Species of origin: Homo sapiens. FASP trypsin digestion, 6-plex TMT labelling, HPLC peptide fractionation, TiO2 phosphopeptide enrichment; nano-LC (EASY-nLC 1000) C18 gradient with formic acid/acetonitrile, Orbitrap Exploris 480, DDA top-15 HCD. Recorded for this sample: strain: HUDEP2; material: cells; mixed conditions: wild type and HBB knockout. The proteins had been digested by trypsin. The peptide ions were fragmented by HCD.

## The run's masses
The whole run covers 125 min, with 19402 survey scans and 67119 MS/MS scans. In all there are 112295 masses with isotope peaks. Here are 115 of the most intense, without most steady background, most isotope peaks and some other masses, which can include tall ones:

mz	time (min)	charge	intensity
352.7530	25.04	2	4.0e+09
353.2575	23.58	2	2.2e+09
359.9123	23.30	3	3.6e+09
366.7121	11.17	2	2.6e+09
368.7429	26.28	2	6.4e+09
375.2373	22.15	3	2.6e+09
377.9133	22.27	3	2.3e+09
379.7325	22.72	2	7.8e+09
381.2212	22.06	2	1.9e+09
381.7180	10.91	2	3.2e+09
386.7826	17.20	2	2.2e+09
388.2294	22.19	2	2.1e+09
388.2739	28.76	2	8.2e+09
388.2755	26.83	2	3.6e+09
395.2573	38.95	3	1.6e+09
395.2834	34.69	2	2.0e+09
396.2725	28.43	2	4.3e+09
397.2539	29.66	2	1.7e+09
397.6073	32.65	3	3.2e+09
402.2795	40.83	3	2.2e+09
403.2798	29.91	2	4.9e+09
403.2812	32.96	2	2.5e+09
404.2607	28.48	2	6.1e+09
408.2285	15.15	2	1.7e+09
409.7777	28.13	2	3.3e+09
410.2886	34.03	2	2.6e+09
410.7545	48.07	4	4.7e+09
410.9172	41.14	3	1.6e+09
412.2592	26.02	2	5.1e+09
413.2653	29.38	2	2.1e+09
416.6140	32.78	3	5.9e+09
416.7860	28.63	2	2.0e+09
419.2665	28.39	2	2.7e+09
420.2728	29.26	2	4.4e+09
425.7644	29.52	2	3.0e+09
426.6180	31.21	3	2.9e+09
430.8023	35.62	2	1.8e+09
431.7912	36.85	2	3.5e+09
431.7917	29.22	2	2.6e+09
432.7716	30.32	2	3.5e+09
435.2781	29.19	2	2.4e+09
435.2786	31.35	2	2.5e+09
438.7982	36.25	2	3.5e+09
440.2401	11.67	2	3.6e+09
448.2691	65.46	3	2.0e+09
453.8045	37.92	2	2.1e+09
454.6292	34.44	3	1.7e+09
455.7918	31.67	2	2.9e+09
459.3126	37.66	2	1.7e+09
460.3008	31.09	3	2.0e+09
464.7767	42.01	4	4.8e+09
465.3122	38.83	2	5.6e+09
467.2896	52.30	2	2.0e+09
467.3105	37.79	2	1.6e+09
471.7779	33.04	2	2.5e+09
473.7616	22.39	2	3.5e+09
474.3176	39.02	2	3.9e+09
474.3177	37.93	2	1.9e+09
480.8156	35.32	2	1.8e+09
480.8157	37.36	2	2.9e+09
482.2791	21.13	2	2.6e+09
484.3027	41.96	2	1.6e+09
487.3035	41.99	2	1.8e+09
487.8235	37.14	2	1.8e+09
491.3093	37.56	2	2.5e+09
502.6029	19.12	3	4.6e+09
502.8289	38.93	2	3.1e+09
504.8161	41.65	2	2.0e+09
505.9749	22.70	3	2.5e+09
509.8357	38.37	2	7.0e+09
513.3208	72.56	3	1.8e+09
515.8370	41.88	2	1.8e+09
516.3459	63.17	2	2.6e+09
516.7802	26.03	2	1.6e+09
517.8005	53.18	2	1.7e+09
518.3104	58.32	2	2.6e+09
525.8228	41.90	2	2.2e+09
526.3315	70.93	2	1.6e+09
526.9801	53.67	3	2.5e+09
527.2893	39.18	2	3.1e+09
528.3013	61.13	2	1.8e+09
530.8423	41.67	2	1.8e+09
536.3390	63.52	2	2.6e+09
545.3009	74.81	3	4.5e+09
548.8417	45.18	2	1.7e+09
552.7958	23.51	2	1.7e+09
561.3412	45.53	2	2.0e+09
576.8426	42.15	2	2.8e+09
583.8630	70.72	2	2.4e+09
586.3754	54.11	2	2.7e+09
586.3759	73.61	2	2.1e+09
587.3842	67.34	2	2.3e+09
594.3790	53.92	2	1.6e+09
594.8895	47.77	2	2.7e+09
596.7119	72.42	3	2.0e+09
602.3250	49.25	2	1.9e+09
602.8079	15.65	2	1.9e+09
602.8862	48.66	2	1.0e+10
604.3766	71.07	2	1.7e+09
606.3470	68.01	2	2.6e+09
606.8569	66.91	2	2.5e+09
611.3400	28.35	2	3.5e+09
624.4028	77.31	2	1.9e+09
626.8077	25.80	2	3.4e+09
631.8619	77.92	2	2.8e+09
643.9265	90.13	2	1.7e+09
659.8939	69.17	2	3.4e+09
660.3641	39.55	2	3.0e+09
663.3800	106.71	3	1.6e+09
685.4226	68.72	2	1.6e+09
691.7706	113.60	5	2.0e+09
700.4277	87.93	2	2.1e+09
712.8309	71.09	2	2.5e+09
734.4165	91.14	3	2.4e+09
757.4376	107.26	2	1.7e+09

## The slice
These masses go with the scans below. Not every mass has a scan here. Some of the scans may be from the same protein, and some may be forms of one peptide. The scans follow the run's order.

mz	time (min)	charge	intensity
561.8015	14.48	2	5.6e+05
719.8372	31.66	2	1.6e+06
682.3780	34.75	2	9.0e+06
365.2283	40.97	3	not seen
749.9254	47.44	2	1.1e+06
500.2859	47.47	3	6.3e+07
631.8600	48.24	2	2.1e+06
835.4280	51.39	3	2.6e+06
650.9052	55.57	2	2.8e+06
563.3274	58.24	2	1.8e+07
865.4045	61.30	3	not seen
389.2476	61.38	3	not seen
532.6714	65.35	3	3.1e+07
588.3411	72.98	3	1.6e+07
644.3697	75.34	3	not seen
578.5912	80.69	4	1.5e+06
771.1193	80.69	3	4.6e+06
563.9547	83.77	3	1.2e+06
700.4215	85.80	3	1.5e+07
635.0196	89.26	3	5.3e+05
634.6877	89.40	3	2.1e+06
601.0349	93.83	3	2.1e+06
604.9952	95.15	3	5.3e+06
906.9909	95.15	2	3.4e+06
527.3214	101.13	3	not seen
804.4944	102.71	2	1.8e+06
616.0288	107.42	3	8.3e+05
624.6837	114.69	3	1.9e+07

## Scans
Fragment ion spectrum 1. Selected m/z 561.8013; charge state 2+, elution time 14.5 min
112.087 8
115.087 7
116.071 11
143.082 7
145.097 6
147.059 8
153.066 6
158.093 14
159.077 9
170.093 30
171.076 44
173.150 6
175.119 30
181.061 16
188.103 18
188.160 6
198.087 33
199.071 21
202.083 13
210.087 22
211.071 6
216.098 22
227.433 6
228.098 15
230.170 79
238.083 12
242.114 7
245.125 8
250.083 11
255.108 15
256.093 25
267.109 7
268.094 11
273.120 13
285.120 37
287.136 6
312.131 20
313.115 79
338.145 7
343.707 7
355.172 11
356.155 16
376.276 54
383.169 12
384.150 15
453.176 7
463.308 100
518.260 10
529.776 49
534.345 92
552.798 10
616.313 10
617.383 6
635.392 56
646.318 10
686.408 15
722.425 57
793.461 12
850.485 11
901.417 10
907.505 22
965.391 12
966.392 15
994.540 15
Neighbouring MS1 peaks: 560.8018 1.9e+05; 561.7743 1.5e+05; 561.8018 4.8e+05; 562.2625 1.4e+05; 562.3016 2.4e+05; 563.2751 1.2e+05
Possible peptides:
* QSGGASTASK(tmt): near certain, 99%
Protein: ATP-dependent RNA helicase DDX3Y (DDX3Y, O15523)
Marked peaks: y2 463.31, y3 534.35, b4-NH3 313.12, cleaved tag 230.17, y5 722.43, y4 635.39, y1 376.28, b2-H2O 198.09, b3-NH3 256.09, y8 907.51, b2 216.10, b2-NH3 199.07, b4-H2O 312.13, a2 188.10, b5-NH3 384.15, y9 994.54, b3-H2O 255.11, int SGG 202.08, b3 273.12, y6 793.46, b5-H2O 383.17, y7 850.49, precursor-H2O²⁺ 552.80, int AS 159.08, a3 245.13, y4-H2O 617.38

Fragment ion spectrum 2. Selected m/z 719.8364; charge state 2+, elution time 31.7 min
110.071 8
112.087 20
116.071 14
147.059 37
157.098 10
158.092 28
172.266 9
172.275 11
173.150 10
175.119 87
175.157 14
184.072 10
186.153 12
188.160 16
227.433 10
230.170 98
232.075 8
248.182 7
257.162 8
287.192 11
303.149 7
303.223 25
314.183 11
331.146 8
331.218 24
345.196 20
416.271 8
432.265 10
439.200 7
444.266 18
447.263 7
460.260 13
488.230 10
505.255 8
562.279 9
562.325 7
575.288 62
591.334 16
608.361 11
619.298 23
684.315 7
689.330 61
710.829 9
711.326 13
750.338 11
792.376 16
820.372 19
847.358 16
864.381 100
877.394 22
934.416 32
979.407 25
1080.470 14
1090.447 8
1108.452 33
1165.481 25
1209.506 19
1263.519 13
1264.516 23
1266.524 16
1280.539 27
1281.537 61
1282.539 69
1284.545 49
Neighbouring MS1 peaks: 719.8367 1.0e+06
Possible peptides:
* [+229.1629]-TEDNMGGC[+71.0371]GVR: very likely, 90%
Protein: Intracellular hyaluronan-binding protein 4 (HABP4, Q5JVS0)
Marked peaks: y8 864.38, cleaved tag 230.17, y1 175.12, b3 575.29, b4 689.33, b8 1108.45, b7 934.42, y1-NH3 158.09, y9 979.41, a1 303.22, b9 1165.48, b1 331.22, y6 619.30, b6 877.39, imm R-NH3 112.09, b5 820.37, y8-NH3 847.36, a5 792.38, a8 1080.47, precursor-NH3²⁺ 711.33, b2 460.26, y3-NH3 314.18, y7 750.34, y4-NH3 488.23, a2 432.27, int GV 157.10, y5 562.28, precursor-H2O²⁺ 710.83, int C[+71.0371]GV 331.15, b8-H2O 1090.45, y4 505.26, y2-NH3 257.16, int GC[+71.0371] 232.08

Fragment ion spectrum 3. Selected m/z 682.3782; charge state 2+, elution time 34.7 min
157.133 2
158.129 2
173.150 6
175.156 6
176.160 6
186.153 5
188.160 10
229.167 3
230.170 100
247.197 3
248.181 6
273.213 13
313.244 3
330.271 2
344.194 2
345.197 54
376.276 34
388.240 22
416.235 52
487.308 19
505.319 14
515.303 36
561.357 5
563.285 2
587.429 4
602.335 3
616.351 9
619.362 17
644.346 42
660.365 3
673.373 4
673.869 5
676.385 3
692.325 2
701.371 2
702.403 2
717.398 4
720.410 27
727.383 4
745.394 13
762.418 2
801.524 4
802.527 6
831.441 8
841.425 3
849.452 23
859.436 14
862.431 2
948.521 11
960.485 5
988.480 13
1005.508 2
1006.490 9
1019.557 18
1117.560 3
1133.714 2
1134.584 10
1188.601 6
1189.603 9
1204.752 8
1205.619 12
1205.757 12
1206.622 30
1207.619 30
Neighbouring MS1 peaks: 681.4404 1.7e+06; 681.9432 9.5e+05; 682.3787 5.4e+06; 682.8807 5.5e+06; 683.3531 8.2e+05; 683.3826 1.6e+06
Possible peptides:
* (tmt)-DAVETNEK(tmt): near certain, 99%
Protein: TATA-binding protein-associated factor 172 (BTAF1, O14981)
Marked peaks: cleaved tag 230.17, b1 345.20, b2 416.24, b4 644.35, b3 515.30, y1 376.28, y4 720.41, y5 849.45, a2 388.24, a3 487.31, y7 1019.56, y3 619.36, b6 859.44, y2 505.32, b5 745.39, b7 988.48, y6 948.52, a4 616.35, y5-H2O 831.44, a7 960.49, precursor-NH3²⁺ 673.87, precursor-H2O²⁺ 673.37, a5 717.40, b5-H2O 727.38, y3-NH3 602.34, b6-H2O 841.43, y4-H2O 702.40

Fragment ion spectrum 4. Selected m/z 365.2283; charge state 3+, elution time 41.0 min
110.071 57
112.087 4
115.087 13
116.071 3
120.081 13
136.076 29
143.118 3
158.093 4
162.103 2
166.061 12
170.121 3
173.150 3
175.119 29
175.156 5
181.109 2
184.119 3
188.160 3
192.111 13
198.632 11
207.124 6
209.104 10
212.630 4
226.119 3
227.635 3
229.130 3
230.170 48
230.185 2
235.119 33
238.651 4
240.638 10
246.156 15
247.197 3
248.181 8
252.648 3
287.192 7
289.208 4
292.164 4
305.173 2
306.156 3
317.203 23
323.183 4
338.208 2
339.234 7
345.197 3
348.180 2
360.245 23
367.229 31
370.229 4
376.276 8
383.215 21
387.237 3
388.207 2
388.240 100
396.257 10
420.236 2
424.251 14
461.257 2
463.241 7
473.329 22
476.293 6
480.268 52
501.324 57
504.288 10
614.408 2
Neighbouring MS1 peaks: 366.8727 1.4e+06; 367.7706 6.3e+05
Possible peptides:
* (tmt)-SALIPHAR: near certain, 99%
Protein: Zinc finger protein 768 (ZNF768, Q9H5H4)
Marked peaks: b2 388.24, b3 501.32, imm H 110.07, y4 480.27, cleaved tag 230.17, int PH 235.12, y1 175.12, a2 360.25, b1 317.20, a3 473.33, y3 383.22, y2 246.16, y3²⁺ 192.11, y4²⁺ 240.64, int HA 209.10, y4-NH3 463.24, int PH-CO 207.12, b2-H2O 370.23, y1-NH3 158.09, imm R-NH3 112.09, a1 289.21, int PHA 306.16, y2-NH3 229.13, int HA-CO 181.11, b4 614.41

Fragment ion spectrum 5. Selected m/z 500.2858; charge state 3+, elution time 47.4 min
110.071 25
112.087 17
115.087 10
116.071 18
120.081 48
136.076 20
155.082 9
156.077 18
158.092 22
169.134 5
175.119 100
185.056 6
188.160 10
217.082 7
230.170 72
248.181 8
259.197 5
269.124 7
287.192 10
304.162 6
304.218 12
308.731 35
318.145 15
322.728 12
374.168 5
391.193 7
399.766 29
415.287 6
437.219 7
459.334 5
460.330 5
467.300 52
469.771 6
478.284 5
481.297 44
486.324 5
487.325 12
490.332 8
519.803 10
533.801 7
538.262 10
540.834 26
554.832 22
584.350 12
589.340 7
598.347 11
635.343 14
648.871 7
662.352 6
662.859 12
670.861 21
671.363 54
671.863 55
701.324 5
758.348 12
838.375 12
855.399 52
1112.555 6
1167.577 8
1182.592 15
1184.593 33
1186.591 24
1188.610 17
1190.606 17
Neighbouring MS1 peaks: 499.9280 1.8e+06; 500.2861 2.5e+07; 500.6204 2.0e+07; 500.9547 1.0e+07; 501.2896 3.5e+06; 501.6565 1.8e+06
Possible peptides:
* (tmt)-GK(tmt)PGYFSER: near certain, 99%
Protein: ATP-dependent RNA helicase DDX3Y (DDX3Y, O15523)
Marked peaks: y1 175.12, cleaved tag 230.17, y7 855.40, imm F 120.08, b5²⁺ 481.30, b4²⁺ 399.77, b6²⁺ 554.83, y1-NH3 158.09, imm Y 136.08, imm R-NH3 112.09, int PGY 318.15, y6 758.35, b2²⁺ 322.73, y7-NH3 838.38, b7²⁺ 598.35, y4 538.26, b1 287.19, y3 391.19, b7-H2O²⁺ 589.34, y2 304.16, y5 701.32, a1 259.20, y3-NH3 374.17

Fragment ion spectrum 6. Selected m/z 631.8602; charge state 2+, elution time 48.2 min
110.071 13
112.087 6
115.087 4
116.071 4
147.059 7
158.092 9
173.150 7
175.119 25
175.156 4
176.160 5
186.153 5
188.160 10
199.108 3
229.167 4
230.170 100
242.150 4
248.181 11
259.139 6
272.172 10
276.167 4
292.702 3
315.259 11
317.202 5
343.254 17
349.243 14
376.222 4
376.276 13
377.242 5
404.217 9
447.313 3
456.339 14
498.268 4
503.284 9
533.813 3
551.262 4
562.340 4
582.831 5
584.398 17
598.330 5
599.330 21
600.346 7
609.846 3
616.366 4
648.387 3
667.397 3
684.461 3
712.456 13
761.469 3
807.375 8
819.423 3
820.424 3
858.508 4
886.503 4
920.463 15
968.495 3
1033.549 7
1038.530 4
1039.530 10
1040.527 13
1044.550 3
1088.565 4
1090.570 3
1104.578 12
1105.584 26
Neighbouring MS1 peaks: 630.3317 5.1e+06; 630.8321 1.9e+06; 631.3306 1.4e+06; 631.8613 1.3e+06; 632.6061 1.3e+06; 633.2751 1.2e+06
Possible peptides:
* [+229.1629]-LLQQC[+71.0371]TTR: very likely, 90%
Protein: TATA-binding protein-associated factor 172 (BTAF1, O14981)
Marked peaks: cleaved tag 230.17, y1 175.12, b1 343.25, b3 584.40, y7 920.46, b2 456.34, b4 712.46, a1 315.26, y1-NH3 158.09, y6 807.38, y2-NH3 259.14, imm R-NH3 112.09, b5 886.50, y2 276.17, a5 858.51, y4 551.26, a4 684.46

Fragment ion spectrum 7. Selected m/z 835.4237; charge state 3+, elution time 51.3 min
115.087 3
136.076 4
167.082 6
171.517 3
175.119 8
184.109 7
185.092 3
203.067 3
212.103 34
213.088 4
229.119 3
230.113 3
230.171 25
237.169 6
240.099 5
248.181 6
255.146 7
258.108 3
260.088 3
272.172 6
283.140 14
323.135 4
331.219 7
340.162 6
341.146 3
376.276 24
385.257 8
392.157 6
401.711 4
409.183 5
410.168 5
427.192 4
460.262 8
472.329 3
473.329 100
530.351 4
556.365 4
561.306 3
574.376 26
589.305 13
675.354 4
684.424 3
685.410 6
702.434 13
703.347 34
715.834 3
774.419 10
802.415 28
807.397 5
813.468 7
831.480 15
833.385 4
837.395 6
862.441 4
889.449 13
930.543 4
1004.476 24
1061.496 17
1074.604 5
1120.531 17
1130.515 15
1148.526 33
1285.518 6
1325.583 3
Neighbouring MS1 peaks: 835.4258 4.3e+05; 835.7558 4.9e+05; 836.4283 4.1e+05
Possible peptides:
* (tmt)-TEENVSDGSPNAGSVEQTPK(tmt): near certain, 99%
Protein: Cyclin-dependent kinase inhibitor 1B (CDKN1B, P46527)
Marked peaks: y2 473.33, int PN 212.10, b4 703.35, b9 1148.53, b5 802.42, y3 574.38, cleaved tag 230.17, y1 376.28, b7 1004.48, a9 1120.53, b8 1061.50, y5 831.48, b9-H2O 1130.52, int PNA 283.14, b3 589.31, y4 702.43, b6 889.45, a5 774.42, b2 460.26, int PN-CO 184.11, b1 331.22, y5-H2O 813.47, y2²⁺ 237.17, int PNAG 340.16, y4-NH3 685.41, int SP-H2O 167.08, y8 1074.60, int EQ-H2O 240.10, y3-H2O 556.37, int PNAGS 427.19, a4 675.35, y6 930.54, a3 561.31, y4-H2O 684.42, int SDG 260.09, int SP 185.09, int VE 229.12, int QT 230.11, int EQ 258.11, int SD 203.07

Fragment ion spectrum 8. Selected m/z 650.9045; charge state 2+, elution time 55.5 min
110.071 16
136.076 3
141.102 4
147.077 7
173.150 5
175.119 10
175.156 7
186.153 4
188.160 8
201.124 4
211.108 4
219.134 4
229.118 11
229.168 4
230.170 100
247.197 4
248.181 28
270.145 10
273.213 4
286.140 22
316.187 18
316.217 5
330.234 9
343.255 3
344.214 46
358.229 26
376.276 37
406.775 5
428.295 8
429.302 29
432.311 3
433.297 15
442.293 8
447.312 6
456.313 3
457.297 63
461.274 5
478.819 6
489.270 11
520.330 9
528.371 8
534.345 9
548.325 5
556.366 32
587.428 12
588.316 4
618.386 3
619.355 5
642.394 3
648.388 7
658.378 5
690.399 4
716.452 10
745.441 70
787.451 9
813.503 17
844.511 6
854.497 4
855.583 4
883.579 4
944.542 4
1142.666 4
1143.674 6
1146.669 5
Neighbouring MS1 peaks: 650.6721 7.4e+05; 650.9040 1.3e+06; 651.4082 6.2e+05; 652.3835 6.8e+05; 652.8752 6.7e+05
Possible peptides:
* (tmt)-NLVPNSAK(tmt): near certain, 99%
Protein: CLIP-associating protein 2 (CLASP2, O75122)
Marked peaks: cleaved tag 230.17, y5 745.44, b2 457.30, b1 344.21, y1 376.28, b3 556.37, a2 429.30, y4-NH3²⁺ 316.19, y3 534.35, a3 528.37, y4 648.39, y6 844.51, y2 447.31, a1 316.22, b6 854.50, precursor-NH3²⁺ 642.39

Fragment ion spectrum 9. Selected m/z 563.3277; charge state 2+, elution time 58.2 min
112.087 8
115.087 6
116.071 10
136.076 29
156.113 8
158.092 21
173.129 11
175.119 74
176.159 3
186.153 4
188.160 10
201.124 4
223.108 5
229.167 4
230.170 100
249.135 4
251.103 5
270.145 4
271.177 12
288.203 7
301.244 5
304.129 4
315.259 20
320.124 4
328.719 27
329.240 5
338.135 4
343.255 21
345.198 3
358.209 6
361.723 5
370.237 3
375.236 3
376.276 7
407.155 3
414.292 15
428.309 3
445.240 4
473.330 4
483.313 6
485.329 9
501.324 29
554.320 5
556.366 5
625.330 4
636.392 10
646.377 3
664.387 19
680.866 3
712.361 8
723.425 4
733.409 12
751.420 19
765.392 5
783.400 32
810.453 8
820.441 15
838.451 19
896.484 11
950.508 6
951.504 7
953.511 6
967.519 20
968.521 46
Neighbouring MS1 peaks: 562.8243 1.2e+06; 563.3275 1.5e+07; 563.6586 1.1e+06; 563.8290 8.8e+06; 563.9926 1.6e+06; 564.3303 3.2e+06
Possible peptides:
* (tmt)-IASYSSLR: near certain, 99%
Protein: Integrator complex assembly factor BRAT1 (BRAT1, Q6PJG6)
Marked peaks: cleaved tag 230.17, y1 175.12, y7 783.40, imm Y 136.08, b3 501.32, b1 343.26, y1-NH3 158.09, a1 315.26, b4 664.39, b5 751.42, b6 838.45, b6-H2O 820.44, b2 414.29, b5-H2O 733.41, y2-NH3 271.18, int SL-CO 173.13, a4 636.39, y6 712.36, a6 810.45, imm R-NH3 112.09, y2 288.20, y3-NH3 358.21, b3-H2O 483.31, int SY 251.10, int SY-CO 223.11, precursor-H2O²⁺ 554.32, y7-H2O 765.39, y4-NH3 445.24, y5 625.33, int SYS-H2O 320.12, a5 723.43, int SL 201.12, a3 473.33, int SYS 338.14, y3 375.24, b4-H2O 646.38

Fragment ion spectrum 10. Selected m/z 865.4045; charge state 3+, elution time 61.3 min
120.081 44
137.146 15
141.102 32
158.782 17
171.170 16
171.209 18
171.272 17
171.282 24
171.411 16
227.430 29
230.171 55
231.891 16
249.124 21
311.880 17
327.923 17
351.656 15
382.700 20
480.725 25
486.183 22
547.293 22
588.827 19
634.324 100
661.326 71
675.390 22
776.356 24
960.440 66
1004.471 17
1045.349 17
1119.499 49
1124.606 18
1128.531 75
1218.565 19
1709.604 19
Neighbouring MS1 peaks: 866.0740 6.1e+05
Possible peptides:
* (tmt)-ETSSPGTDDVFTPAPSDSPSSQR: very likely, 90%
Protein: Sodium/hydrogen exchanger 1 (SLC9A1, P19634)
Marked peaks: b4 634.32, y11 1128.53, y6 661.33, y9 960.44, cleaved tag 230.17, b9 1119.50, imm F 120.08, y9²⁺ 480.73, y7 776.36, int PGTDD 486.18, b3 547.29, int FT 249.12, b10 1218.57, b8 1004.47

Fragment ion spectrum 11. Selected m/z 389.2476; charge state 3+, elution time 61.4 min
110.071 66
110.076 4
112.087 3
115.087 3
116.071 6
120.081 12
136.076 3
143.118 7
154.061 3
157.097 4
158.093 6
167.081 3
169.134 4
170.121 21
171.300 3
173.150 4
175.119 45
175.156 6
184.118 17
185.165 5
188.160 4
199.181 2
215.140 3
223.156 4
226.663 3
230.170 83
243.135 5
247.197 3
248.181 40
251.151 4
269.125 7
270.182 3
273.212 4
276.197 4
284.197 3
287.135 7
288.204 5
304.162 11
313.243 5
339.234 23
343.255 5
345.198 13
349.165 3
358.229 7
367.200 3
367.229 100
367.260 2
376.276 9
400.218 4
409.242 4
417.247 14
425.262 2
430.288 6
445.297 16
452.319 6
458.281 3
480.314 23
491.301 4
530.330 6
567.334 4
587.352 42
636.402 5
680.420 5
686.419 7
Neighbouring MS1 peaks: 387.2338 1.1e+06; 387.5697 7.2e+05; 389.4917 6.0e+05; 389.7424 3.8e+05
Possible peptides:
* (tmt)-HLVGLIER: near certain, 99%
Protein: Thioredoxin reductase 3 (TXNRD3, Q86VQ6)
Marked peaks: b1 367.23, cleaved tag 230.17, imm H 110.07, y1 175.12, y5 587.35, b2 480.31, a1 339.23, b1²⁺ 184.12, y3 417.25, y2 304.16, y2-NH3 287.14, y6 686.42, y1-NH3 158.09, a2 452.32, y4 530.33, int IE 243.14, b4 636.40, int VG 157.10, y3-NH3 400.22, imm R-NH3 112.09, int IE-CO 215.14, int GLI 284.20, int LVG 270.18

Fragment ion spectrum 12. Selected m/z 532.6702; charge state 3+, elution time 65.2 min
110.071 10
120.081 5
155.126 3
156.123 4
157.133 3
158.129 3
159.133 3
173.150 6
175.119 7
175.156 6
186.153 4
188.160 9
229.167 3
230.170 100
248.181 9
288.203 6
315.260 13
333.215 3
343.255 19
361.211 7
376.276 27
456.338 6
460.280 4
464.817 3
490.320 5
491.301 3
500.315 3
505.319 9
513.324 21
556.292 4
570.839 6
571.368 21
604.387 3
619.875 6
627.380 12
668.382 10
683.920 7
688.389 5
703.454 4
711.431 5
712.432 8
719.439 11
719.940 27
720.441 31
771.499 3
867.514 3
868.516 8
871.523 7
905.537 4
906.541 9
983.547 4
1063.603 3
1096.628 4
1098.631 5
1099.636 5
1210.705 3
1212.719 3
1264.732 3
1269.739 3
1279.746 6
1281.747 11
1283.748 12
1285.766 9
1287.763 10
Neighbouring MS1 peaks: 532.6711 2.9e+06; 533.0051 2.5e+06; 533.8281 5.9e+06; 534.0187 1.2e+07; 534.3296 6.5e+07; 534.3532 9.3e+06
Possible peptides:
* (tmt)-IIDK(tmt)YEK(tmt): near certain, 99%
Protein: Nucleolar complex protein 3 homolog (NOC3L, Q8WTT2)
Marked peaks: cleaved tag 230.17, y1 376.28, y4²⁺ 513.32, b3 571.37, b1 343.26, a1 315.26, y6²⁺ 627.38, y3 668.38, y2 505.32, y5²⁺ 570.84, b2 456.34, b4²⁺ 464.82

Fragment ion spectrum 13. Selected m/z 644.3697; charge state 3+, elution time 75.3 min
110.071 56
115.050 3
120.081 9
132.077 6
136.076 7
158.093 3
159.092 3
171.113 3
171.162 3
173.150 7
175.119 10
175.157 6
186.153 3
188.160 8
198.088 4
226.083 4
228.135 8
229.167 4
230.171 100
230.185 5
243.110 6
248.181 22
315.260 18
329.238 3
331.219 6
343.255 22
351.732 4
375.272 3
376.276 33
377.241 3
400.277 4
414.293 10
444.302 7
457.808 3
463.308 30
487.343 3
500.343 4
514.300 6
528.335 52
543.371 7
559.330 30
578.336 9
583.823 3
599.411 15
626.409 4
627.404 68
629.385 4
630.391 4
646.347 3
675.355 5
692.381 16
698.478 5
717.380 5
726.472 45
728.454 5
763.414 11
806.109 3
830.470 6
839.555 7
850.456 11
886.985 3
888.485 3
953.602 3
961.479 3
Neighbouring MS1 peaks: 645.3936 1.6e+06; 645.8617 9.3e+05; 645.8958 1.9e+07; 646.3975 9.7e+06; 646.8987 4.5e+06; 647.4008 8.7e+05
Possible peptides:
* (tmt)-IANVVINQSANDSK(tmt): near certain, 99%
Protein: TATA-binding protein-associated factor 172 (BTAF1, O14981)
Marked peaks: cleaved tag 230.17, b4 627.40, b3 528.34, b5 726.47, y1 376.28, y2 463.31, b1 343.26, a1 315.26, y4 692.38, a4 599.41, y5 763.41, y6 850.46, b2 414.29, y3 578.34, int IN 228.14, b6 839.56, int NQ 243.11, a5 698.48, y4-NH3 675.36, a3 500.34, y7-NH3 961.48, b7 953.60

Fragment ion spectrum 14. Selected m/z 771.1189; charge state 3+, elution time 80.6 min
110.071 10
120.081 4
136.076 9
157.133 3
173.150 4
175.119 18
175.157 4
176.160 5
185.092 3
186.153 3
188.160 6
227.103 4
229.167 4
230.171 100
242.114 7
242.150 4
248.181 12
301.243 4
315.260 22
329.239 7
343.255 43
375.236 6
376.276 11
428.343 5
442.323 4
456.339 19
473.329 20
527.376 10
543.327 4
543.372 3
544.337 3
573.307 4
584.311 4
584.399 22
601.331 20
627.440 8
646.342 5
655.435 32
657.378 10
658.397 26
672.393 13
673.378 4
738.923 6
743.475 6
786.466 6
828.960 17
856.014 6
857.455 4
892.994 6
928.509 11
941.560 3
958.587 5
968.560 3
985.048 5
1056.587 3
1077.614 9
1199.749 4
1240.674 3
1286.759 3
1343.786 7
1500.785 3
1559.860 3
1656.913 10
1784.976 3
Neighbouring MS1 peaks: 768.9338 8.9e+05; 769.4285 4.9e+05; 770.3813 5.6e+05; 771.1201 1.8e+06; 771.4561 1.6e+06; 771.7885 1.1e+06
Possible peptides:
* (tmt)-LIAGAPSEGSGALK(tmt)PELSR: near certain, 99%
Protein: Nucleolar complex protein 3 homolog (NOC3L, Q8WTT2)
Marked peaks: cleaved tag 230.17, b1 343.26, b5 655.44, b4 584.40, a1 315.26, y5 601.33, b2 456.34, y1 175.12, y14²⁺ 828.96, y11²⁺ 672.39, y17²⁺ 928.51, y14 1656.91, b3 527.38, a5 627.44, y11 1343.79, y3 375.24, y16²⁺ 892.99, b14²⁺ 856.01, y18²⁺ 985.05, a2 428.34, y6 958.59, int PE 227.10, int IAG 242.15, y13 1559.86, b12 1240.67, int PS 185.09, b8 968.56, y6-NH3 941.56, y10 1286.76, y16 1784.98

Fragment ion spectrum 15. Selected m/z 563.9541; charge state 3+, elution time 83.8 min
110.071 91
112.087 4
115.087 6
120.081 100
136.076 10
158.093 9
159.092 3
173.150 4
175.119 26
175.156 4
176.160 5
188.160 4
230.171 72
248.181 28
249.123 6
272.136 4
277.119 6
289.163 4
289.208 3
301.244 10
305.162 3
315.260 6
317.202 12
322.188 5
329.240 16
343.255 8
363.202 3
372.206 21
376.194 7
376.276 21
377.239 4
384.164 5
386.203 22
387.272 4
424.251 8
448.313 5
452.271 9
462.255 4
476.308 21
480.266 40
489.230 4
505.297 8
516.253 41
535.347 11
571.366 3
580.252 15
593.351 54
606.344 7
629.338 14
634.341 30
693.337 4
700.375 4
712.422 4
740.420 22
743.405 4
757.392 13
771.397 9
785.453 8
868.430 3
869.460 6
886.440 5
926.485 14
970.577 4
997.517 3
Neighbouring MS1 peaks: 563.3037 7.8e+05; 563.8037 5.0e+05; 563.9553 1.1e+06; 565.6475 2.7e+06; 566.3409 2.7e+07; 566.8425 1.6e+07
Possible peptides:
* (tmt)-SYIFEGALGM(ox)SNR: near certain, 99%
Protein: Vacuolar ATPase assembly integral membrane protein VMA21 (VMA21, Q3ZAQ7)
Marked peaks: imm F 120.08, cleaved tag 230.17, b3 593.35, y5-CH4SO 516.25, b2 480.27, y1 175.12, b4 740.42, y5 580.25, y6-CH4SO 629.34, b6 926.49, y8-CH4SO 757.39, b1 317.20, imm Y 136.08, a2 452.27, y1-NH3 158.09, y3 376.19, b5 869.46, y9-CH4SO 886.44, b2-H2O 462.26, imm R-NH3 112.09, a4 712.42, y6 693.34, y2 289.16, y2-NH3 272.14, y7-CH4SO 700.38, b7 997.52, a1 289.21

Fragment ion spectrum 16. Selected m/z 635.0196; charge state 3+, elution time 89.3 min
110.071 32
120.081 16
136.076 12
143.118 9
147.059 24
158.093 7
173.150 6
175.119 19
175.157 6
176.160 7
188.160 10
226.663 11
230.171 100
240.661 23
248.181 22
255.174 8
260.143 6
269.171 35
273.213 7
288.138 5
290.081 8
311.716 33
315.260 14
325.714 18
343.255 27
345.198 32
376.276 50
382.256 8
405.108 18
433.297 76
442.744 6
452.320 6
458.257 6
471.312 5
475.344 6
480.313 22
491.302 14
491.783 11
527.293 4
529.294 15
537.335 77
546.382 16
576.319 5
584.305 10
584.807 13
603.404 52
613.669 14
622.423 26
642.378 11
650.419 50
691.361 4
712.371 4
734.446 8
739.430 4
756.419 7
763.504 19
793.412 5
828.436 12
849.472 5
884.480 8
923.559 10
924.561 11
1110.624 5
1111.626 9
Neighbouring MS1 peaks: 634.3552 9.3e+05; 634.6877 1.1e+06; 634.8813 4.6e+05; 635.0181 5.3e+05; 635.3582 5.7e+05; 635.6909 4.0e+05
Possible peptides:
* [+229.1629]-LHGILC[+71.0371]DDMGLGK[+229.1629] at M+2: very likely, 90%
Protein: TATA-binding protein-associated factor 172 (BTAF1, O14981)
Marked peaks: cleaved tag 230.17, b3 537.34, y2 433.30, y4 603.40, b4 650.42, y1 376.28, b3²⁺ 269.17, imm H 110.07, b1 343.26, a4 622.42, b2²⁺ 240.66, b2 480.31, b5 763.50, int C[+71.0371]DD 405.11, b4²⁺ 325.71, y3 546.38, a1 315.26, b8²⁺ 13C 584.81, b8²⁺ 584.31, y5 734.45, int C[+71.0371]D 290.08, b5²⁺ 382.26, int LC[+71.0371]-CO 260.14, a2 452.32, int LC[+71.0371] 288.14, y6 849.47

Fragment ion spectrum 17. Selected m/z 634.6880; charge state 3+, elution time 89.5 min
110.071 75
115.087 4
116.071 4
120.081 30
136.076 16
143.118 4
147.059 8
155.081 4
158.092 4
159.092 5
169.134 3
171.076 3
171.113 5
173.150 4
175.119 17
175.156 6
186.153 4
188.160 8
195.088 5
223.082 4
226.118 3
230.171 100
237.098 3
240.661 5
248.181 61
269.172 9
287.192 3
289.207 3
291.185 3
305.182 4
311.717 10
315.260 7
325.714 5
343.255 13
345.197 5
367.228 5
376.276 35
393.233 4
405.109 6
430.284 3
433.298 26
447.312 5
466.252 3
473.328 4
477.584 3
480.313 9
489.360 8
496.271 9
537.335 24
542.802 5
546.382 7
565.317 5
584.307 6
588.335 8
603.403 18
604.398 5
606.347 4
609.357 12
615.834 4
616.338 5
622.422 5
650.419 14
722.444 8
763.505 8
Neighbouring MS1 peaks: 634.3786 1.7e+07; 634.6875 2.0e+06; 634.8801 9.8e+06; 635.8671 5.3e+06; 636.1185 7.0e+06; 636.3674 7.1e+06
Possible peptides:
* [+229.1629]-LHGILC[+71.0371]DDMGLGK[+229.1629] at M+1: very likely, 90%
Protein: TATA-binding protein-associated factor 172 (BTAF1, O14981)
Marked peaks: cleaved tag 230.17, imm H 110.07, y1 376.28, y2 433.30, b3 537.34, y4 603.40, b4 650.42, b1 343.26, b3²⁺ 269.17, b2 480.31, b5 763.51, y3 546.38, a1 315.26, b8²⁺ 584.31, int C[+71.0371]DD 405.11, b4²⁺ 325.71, b2²⁺ 240.66, a4 622.42

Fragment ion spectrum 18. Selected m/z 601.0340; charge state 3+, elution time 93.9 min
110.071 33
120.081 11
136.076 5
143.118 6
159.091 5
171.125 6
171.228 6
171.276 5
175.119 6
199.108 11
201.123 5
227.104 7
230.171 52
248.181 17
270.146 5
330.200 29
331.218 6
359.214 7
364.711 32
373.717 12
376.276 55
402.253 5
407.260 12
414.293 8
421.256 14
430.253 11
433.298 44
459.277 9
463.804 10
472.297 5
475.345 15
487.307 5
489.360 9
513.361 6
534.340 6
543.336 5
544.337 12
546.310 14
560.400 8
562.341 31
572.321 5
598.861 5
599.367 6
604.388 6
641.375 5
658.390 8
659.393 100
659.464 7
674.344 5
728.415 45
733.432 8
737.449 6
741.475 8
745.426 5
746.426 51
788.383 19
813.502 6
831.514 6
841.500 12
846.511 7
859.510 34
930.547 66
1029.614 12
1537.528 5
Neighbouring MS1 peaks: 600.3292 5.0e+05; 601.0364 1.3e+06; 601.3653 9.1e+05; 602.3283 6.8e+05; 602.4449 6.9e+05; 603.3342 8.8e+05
Possible peptides:
* (tmt)-TQSLSLAVIPEGK(tmt): near certain, 99%
Protein: Zinc finger FYVE domain-containing protein 26 (ZFYVE26, Q68DK2)
Marked peaks: b4 659.39, b7 930.55, y1 376.28, cleaved tag 230.17, b5 746.43, b5-H2O 728.42, y2 433.30, b6 859.51, y3 562.34, y4²⁺ 330.20, b3 546.31, b8 1029.61, b6-H2O 841.50, int PE-CO 199.11, b2 459.28, int PE 227.10, a6 831.51, b1 331.22, int SL 201.12

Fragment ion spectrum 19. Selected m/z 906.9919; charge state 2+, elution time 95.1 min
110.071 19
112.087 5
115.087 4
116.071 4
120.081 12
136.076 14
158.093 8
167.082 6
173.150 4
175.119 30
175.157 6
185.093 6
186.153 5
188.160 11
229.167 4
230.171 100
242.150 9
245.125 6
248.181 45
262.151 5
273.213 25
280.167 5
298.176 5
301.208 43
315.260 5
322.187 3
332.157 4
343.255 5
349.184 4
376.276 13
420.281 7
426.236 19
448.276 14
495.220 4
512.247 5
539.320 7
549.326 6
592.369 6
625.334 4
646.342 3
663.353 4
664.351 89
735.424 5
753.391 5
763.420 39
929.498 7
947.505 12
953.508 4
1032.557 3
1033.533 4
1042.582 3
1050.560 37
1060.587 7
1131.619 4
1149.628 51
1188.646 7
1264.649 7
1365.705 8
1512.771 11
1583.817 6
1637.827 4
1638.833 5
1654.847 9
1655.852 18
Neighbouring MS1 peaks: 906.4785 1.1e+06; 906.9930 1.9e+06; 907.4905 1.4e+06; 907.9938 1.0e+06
Possible peptides:
* (tmt)-AFTDVPSIQIYSSR: near certain, 99%
Protein: CLIP-associating protein 2 (CLASP2, O75122)
Marked peaks: cleaved tag 230.17, b4 664.35, y10 1149.63, b1 301.21, b5 763.42, y9 1050.56, y1 175.12, a1 273.21, int PSIQ 426.24, imm Y 136.08, b2 448.28, imm F 120.08, b7 947.51, y13 1512.77, int IQ 242.15, y1-NH3 158.09, y12 1365.71, b9 1188.65, b8 1060.59, y11 1264.65, int PSIQI 539.32, a2 420.28, b7-H2O 929.50, int PS 185.09, b3 549.33, int PS-H2O 167.08, y2-NH3 245.13, a5 735.42, y2 262.15, y4 512.25, imm R-NH3 112.09, int PSI 298.18, int PSI-H2O 280.17, y6 753.39, y10-H2O 1131.62, y3-NH3 332.16, y5 625.33, y9-NH3 1033.53, y4-NH3 495.22, y3 349.18, y8 953.51, y9-H2O 1032.56, b4-H2O 646.34, b8-H2O 1042.58

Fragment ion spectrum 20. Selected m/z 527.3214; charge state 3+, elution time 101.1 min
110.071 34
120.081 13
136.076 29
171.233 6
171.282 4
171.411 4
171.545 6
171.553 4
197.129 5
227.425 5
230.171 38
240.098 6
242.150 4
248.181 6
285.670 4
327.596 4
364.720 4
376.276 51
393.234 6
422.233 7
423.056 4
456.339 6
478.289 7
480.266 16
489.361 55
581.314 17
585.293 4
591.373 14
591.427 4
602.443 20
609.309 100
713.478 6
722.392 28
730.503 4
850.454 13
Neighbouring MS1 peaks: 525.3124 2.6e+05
Possible peptides:
* (tmt)-YSEIQQLLK(tmt): near certain, 99%
Protein: Zinc finger FYVE domain-containing protein 26 (ZFYVE26, Q68DK2)
Marked peaks: b3 609.31, y2 489.36, y1 376.28, cleaved tag 230.17, imm Y 136.08, b4 722.39, y3 602.44, a3 581.31, b2 480.27, b5 850.45, b1 393.23, y4-NH3 713.48, y4 730.50, int IQ 242.15

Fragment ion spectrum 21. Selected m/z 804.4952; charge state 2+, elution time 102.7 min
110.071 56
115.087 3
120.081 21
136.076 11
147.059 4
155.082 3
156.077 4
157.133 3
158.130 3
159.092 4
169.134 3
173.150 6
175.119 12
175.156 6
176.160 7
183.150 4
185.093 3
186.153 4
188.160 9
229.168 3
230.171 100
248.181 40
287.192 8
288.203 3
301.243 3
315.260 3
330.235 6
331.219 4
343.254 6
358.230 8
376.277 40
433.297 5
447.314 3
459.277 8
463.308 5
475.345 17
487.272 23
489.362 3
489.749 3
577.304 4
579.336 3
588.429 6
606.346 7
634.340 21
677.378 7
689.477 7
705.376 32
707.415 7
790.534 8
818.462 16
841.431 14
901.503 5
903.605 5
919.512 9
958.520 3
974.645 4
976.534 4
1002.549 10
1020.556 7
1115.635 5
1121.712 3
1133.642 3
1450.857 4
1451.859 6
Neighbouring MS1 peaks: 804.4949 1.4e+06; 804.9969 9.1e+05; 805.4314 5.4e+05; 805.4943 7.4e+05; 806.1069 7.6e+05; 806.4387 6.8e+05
Possible peptides:
* (tmt)-GAEFALTTIVK(tmt): near certain, 99%
Protein: TATA-binding protein-associated factor 172 (BTAF1, O14981)
Marked peaks: cleaved tag 230.17, y1 376.28, b5 705.38, b3 487.27, b4 634.34, imm F 120.08, y2 475.35, b6 818.46, b8-H2O 1002.55, b7 919.51, b2 358.23, a3 459.28, b1 287.19, a4 606.35, y4 689.48, a5 677.38, b8 1020.56, a2 330.24, y3 588.43, b9-H2O 1115.64, b7-H2O 901.50, y6 903.61, y7 974.65, b9 1133.64, y8 1121.71

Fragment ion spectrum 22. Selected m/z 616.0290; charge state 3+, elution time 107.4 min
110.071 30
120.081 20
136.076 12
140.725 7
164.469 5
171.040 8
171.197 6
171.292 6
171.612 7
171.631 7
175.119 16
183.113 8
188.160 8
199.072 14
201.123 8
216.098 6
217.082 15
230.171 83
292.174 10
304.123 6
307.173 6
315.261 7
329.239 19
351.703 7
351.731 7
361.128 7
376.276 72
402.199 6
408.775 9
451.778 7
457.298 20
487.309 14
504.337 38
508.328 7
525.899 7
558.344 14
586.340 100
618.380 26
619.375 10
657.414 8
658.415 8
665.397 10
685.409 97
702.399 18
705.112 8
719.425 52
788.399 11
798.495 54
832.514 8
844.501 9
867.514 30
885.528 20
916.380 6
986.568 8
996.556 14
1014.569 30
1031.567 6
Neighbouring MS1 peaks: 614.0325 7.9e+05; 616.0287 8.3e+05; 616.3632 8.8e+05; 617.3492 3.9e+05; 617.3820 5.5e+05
Possible peptides:
* (tmt)-VQEVLSEITNQK(tmt): near certain, 99%
Protein: Thioredoxin reductase 3 (TXNRD3, Q86VQ6)
Marked peaks: b3 586.34, b4 685.41, cleaved tag 230.17, y1 376.28, b5 798.50, y4 719.43, y2 504.34, b6-H2O 867.51, b7 1014.57, y3 618.38, b6 885.53, b2 457.30, b1 329.24, y4-NH3 702.40, int SE 217.08, b7-H2O 996.56, y2-NH3 487.31, a3 558.34, int SE-H2O 199.07, y5 832.51, a7 986.57, int LS 201.12, int LS-H2O 183.11, a4 657.41, y4-NH3²⁺ 351.70, y7-NH3 1031.57, int TN 216.10

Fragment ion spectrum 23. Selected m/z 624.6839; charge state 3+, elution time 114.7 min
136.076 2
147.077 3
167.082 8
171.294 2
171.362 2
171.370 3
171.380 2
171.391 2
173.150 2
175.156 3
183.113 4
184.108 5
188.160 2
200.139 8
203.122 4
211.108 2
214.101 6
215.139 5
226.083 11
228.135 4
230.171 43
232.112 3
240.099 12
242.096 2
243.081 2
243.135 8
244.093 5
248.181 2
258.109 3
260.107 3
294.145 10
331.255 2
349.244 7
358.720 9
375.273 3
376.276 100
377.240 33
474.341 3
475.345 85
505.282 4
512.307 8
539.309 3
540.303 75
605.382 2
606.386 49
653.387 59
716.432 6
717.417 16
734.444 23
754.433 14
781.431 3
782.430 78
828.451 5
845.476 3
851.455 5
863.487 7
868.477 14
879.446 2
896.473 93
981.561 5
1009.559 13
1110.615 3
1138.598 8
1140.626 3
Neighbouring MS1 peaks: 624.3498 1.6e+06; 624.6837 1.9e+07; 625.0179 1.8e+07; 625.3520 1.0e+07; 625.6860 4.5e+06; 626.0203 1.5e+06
Possible peptides:
* (tmt)-FYLENLEQMVK(tmt): near certain, 99%
Protein: Nucleolar complex protein 3 homolog (NOC3L, Q8WTT2)
Marked peaks: y1 376.28, b5 896.47, y2 475.35, b4 782.43, b2 540.30, b3 653.39, y3 606.39, cleaved tag 230.17, b1 377.24, y4 734.44, y4-NH3 717.42, a5 868.48, a4 754.43, b6 1009.56, int EQ-H2O 240.10, int EN-H2O 226.08, a2 512.31, int LE 243.14, int NL-CO 200.14, b7 1138.60, a1 349.24, y5 863.49, y4-H2O 716.43, a6 981.56, int EN 244.09, int LE-CO 215.14, int NL 228.14, int QM-CO 232.11, int EQ 258.11, y5-H2O 845.48, int QM 260.11, b5-NH3 879.45, imm Y 136.08

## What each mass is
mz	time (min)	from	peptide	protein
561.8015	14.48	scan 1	QSGGASTASK(tmt)	DDX3Y
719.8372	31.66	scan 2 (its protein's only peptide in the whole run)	[+229.1629]-TEDNMGGC[+71.0371]GVR	HABP4 (rests on one peptide)
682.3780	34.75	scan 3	(tmt)-DAVETNEK(tmt)	BTAF1
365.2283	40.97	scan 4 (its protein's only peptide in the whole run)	(tmt)-SALIPHAR	ZNF768 (rests on one peptide)
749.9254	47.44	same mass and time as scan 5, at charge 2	(tmt)-GK(tmt)PGYFSER	DDX3Y
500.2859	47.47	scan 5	(tmt)-GK(tmt)PGYFSER	DDX3Y
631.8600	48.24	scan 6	[+229.1629]-LLQQC[+71.0371]TTR	BTAF1
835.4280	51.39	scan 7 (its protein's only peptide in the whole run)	(tmt)-TEENVSDGSPNAGSVEQTPK(tmt)	CDKN1B (rests on one peptide)
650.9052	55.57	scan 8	(tmt)-NLVPNSAK(tmt)	CLASP2
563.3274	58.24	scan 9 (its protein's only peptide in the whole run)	(tmt)-IASYSSLR	BRAT1 (rests on one peptide)
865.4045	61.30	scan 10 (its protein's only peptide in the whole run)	(tmt)-ETSSPGTDDVFTPAPSDSPSSQR	SLC9A1 (rests on one peptide)
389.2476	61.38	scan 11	(tmt)-HLVGLIER	TXNRD3
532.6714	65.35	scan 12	(tmt)-IIDK(tmt)YEK(tmt)	NOC3L
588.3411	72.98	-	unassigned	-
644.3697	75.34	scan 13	(tmt)-IANVVINQSANDSK(tmt)	BTAF1
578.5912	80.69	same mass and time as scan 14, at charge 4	(tmt)-LIAGAPSEGSGALK(tmt)PELSR	NOC3L
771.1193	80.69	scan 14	(tmt)-LIAGAPSEGSGALK(tmt)PELSR	NOC3L
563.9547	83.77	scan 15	(tmt)-SYIFEGALGM(ox)SNR	VMA21
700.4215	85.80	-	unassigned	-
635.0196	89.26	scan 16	[+229.1629]-LHGILC[+71.0371]DDMGLGK[+229.1629] at M+2	BTAF1
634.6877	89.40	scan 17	[+229.1629]-LHGILC[+71.0371]DDMGLGK[+229.1629] at M+1	BTAF1
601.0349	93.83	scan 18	(tmt)-TQSLSLAVIPEGK(tmt)	ZFYVE26
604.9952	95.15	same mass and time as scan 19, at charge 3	(tmt)-AFTDVPSIQIYSSR	CLASP2
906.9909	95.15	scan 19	(tmt)-AFTDVPSIQIYSSR	CLASP2
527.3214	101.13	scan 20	(tmt)-YSEIQQLLK(tmt)	ZFYVE26
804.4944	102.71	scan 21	(tmt)-GAEFALTTIVK(tmt)	BTAF1
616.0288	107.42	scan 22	(tmt)-VQEVLSEITNQK(tmt)	TXNRD3
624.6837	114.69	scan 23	(tmt)-FYLENLEQMVK(tmt)	NOC3L

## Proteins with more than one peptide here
- Scans 1 and 5: 2 peptides of ATP-dependent RNA helicase DDX3Y (DDX3Y, O15523). These scans cover residues 26-35 and 79-87 of its 660 residues.
- Scans 3, 6, 13, 16, 17 and 21: 5 peptides of TATA-binding protein-associated factor 172 (BTAF1, O14981). These scans cover residues 226-233, 249-262, 904-911, 1026-1036 and 1285-1297 of its 1849 residues.
- Scans 8 and 19: 2 peptides of CLIP-associating protein 2 (CLASP2, O75122). These scans cover residues 73-86 and 184-191 of its 1294 residues.
- Scans 11 and 22: 2 peptides of Thioredoxin reductase 3 (TXNRD3, Q86VQ6). These scans cover residues 58-65 and 107-118 of its 643 residues.
- Scans 12, 14 and 23: 3 peptides of Nucleolar complex protein 3 homolog (NOC3L, Q8WTT2). These scans cover residues 130-136, 307-317 and 711-729 of its 800 residues.
- Scans 18 and 20: 2 peptides of Zinc finger FYVE domain-containing protein 26 (ZFYVE26, Q68DK2). These scans cover residues 2141-2153 and 2419-2427 of its 2539 residues.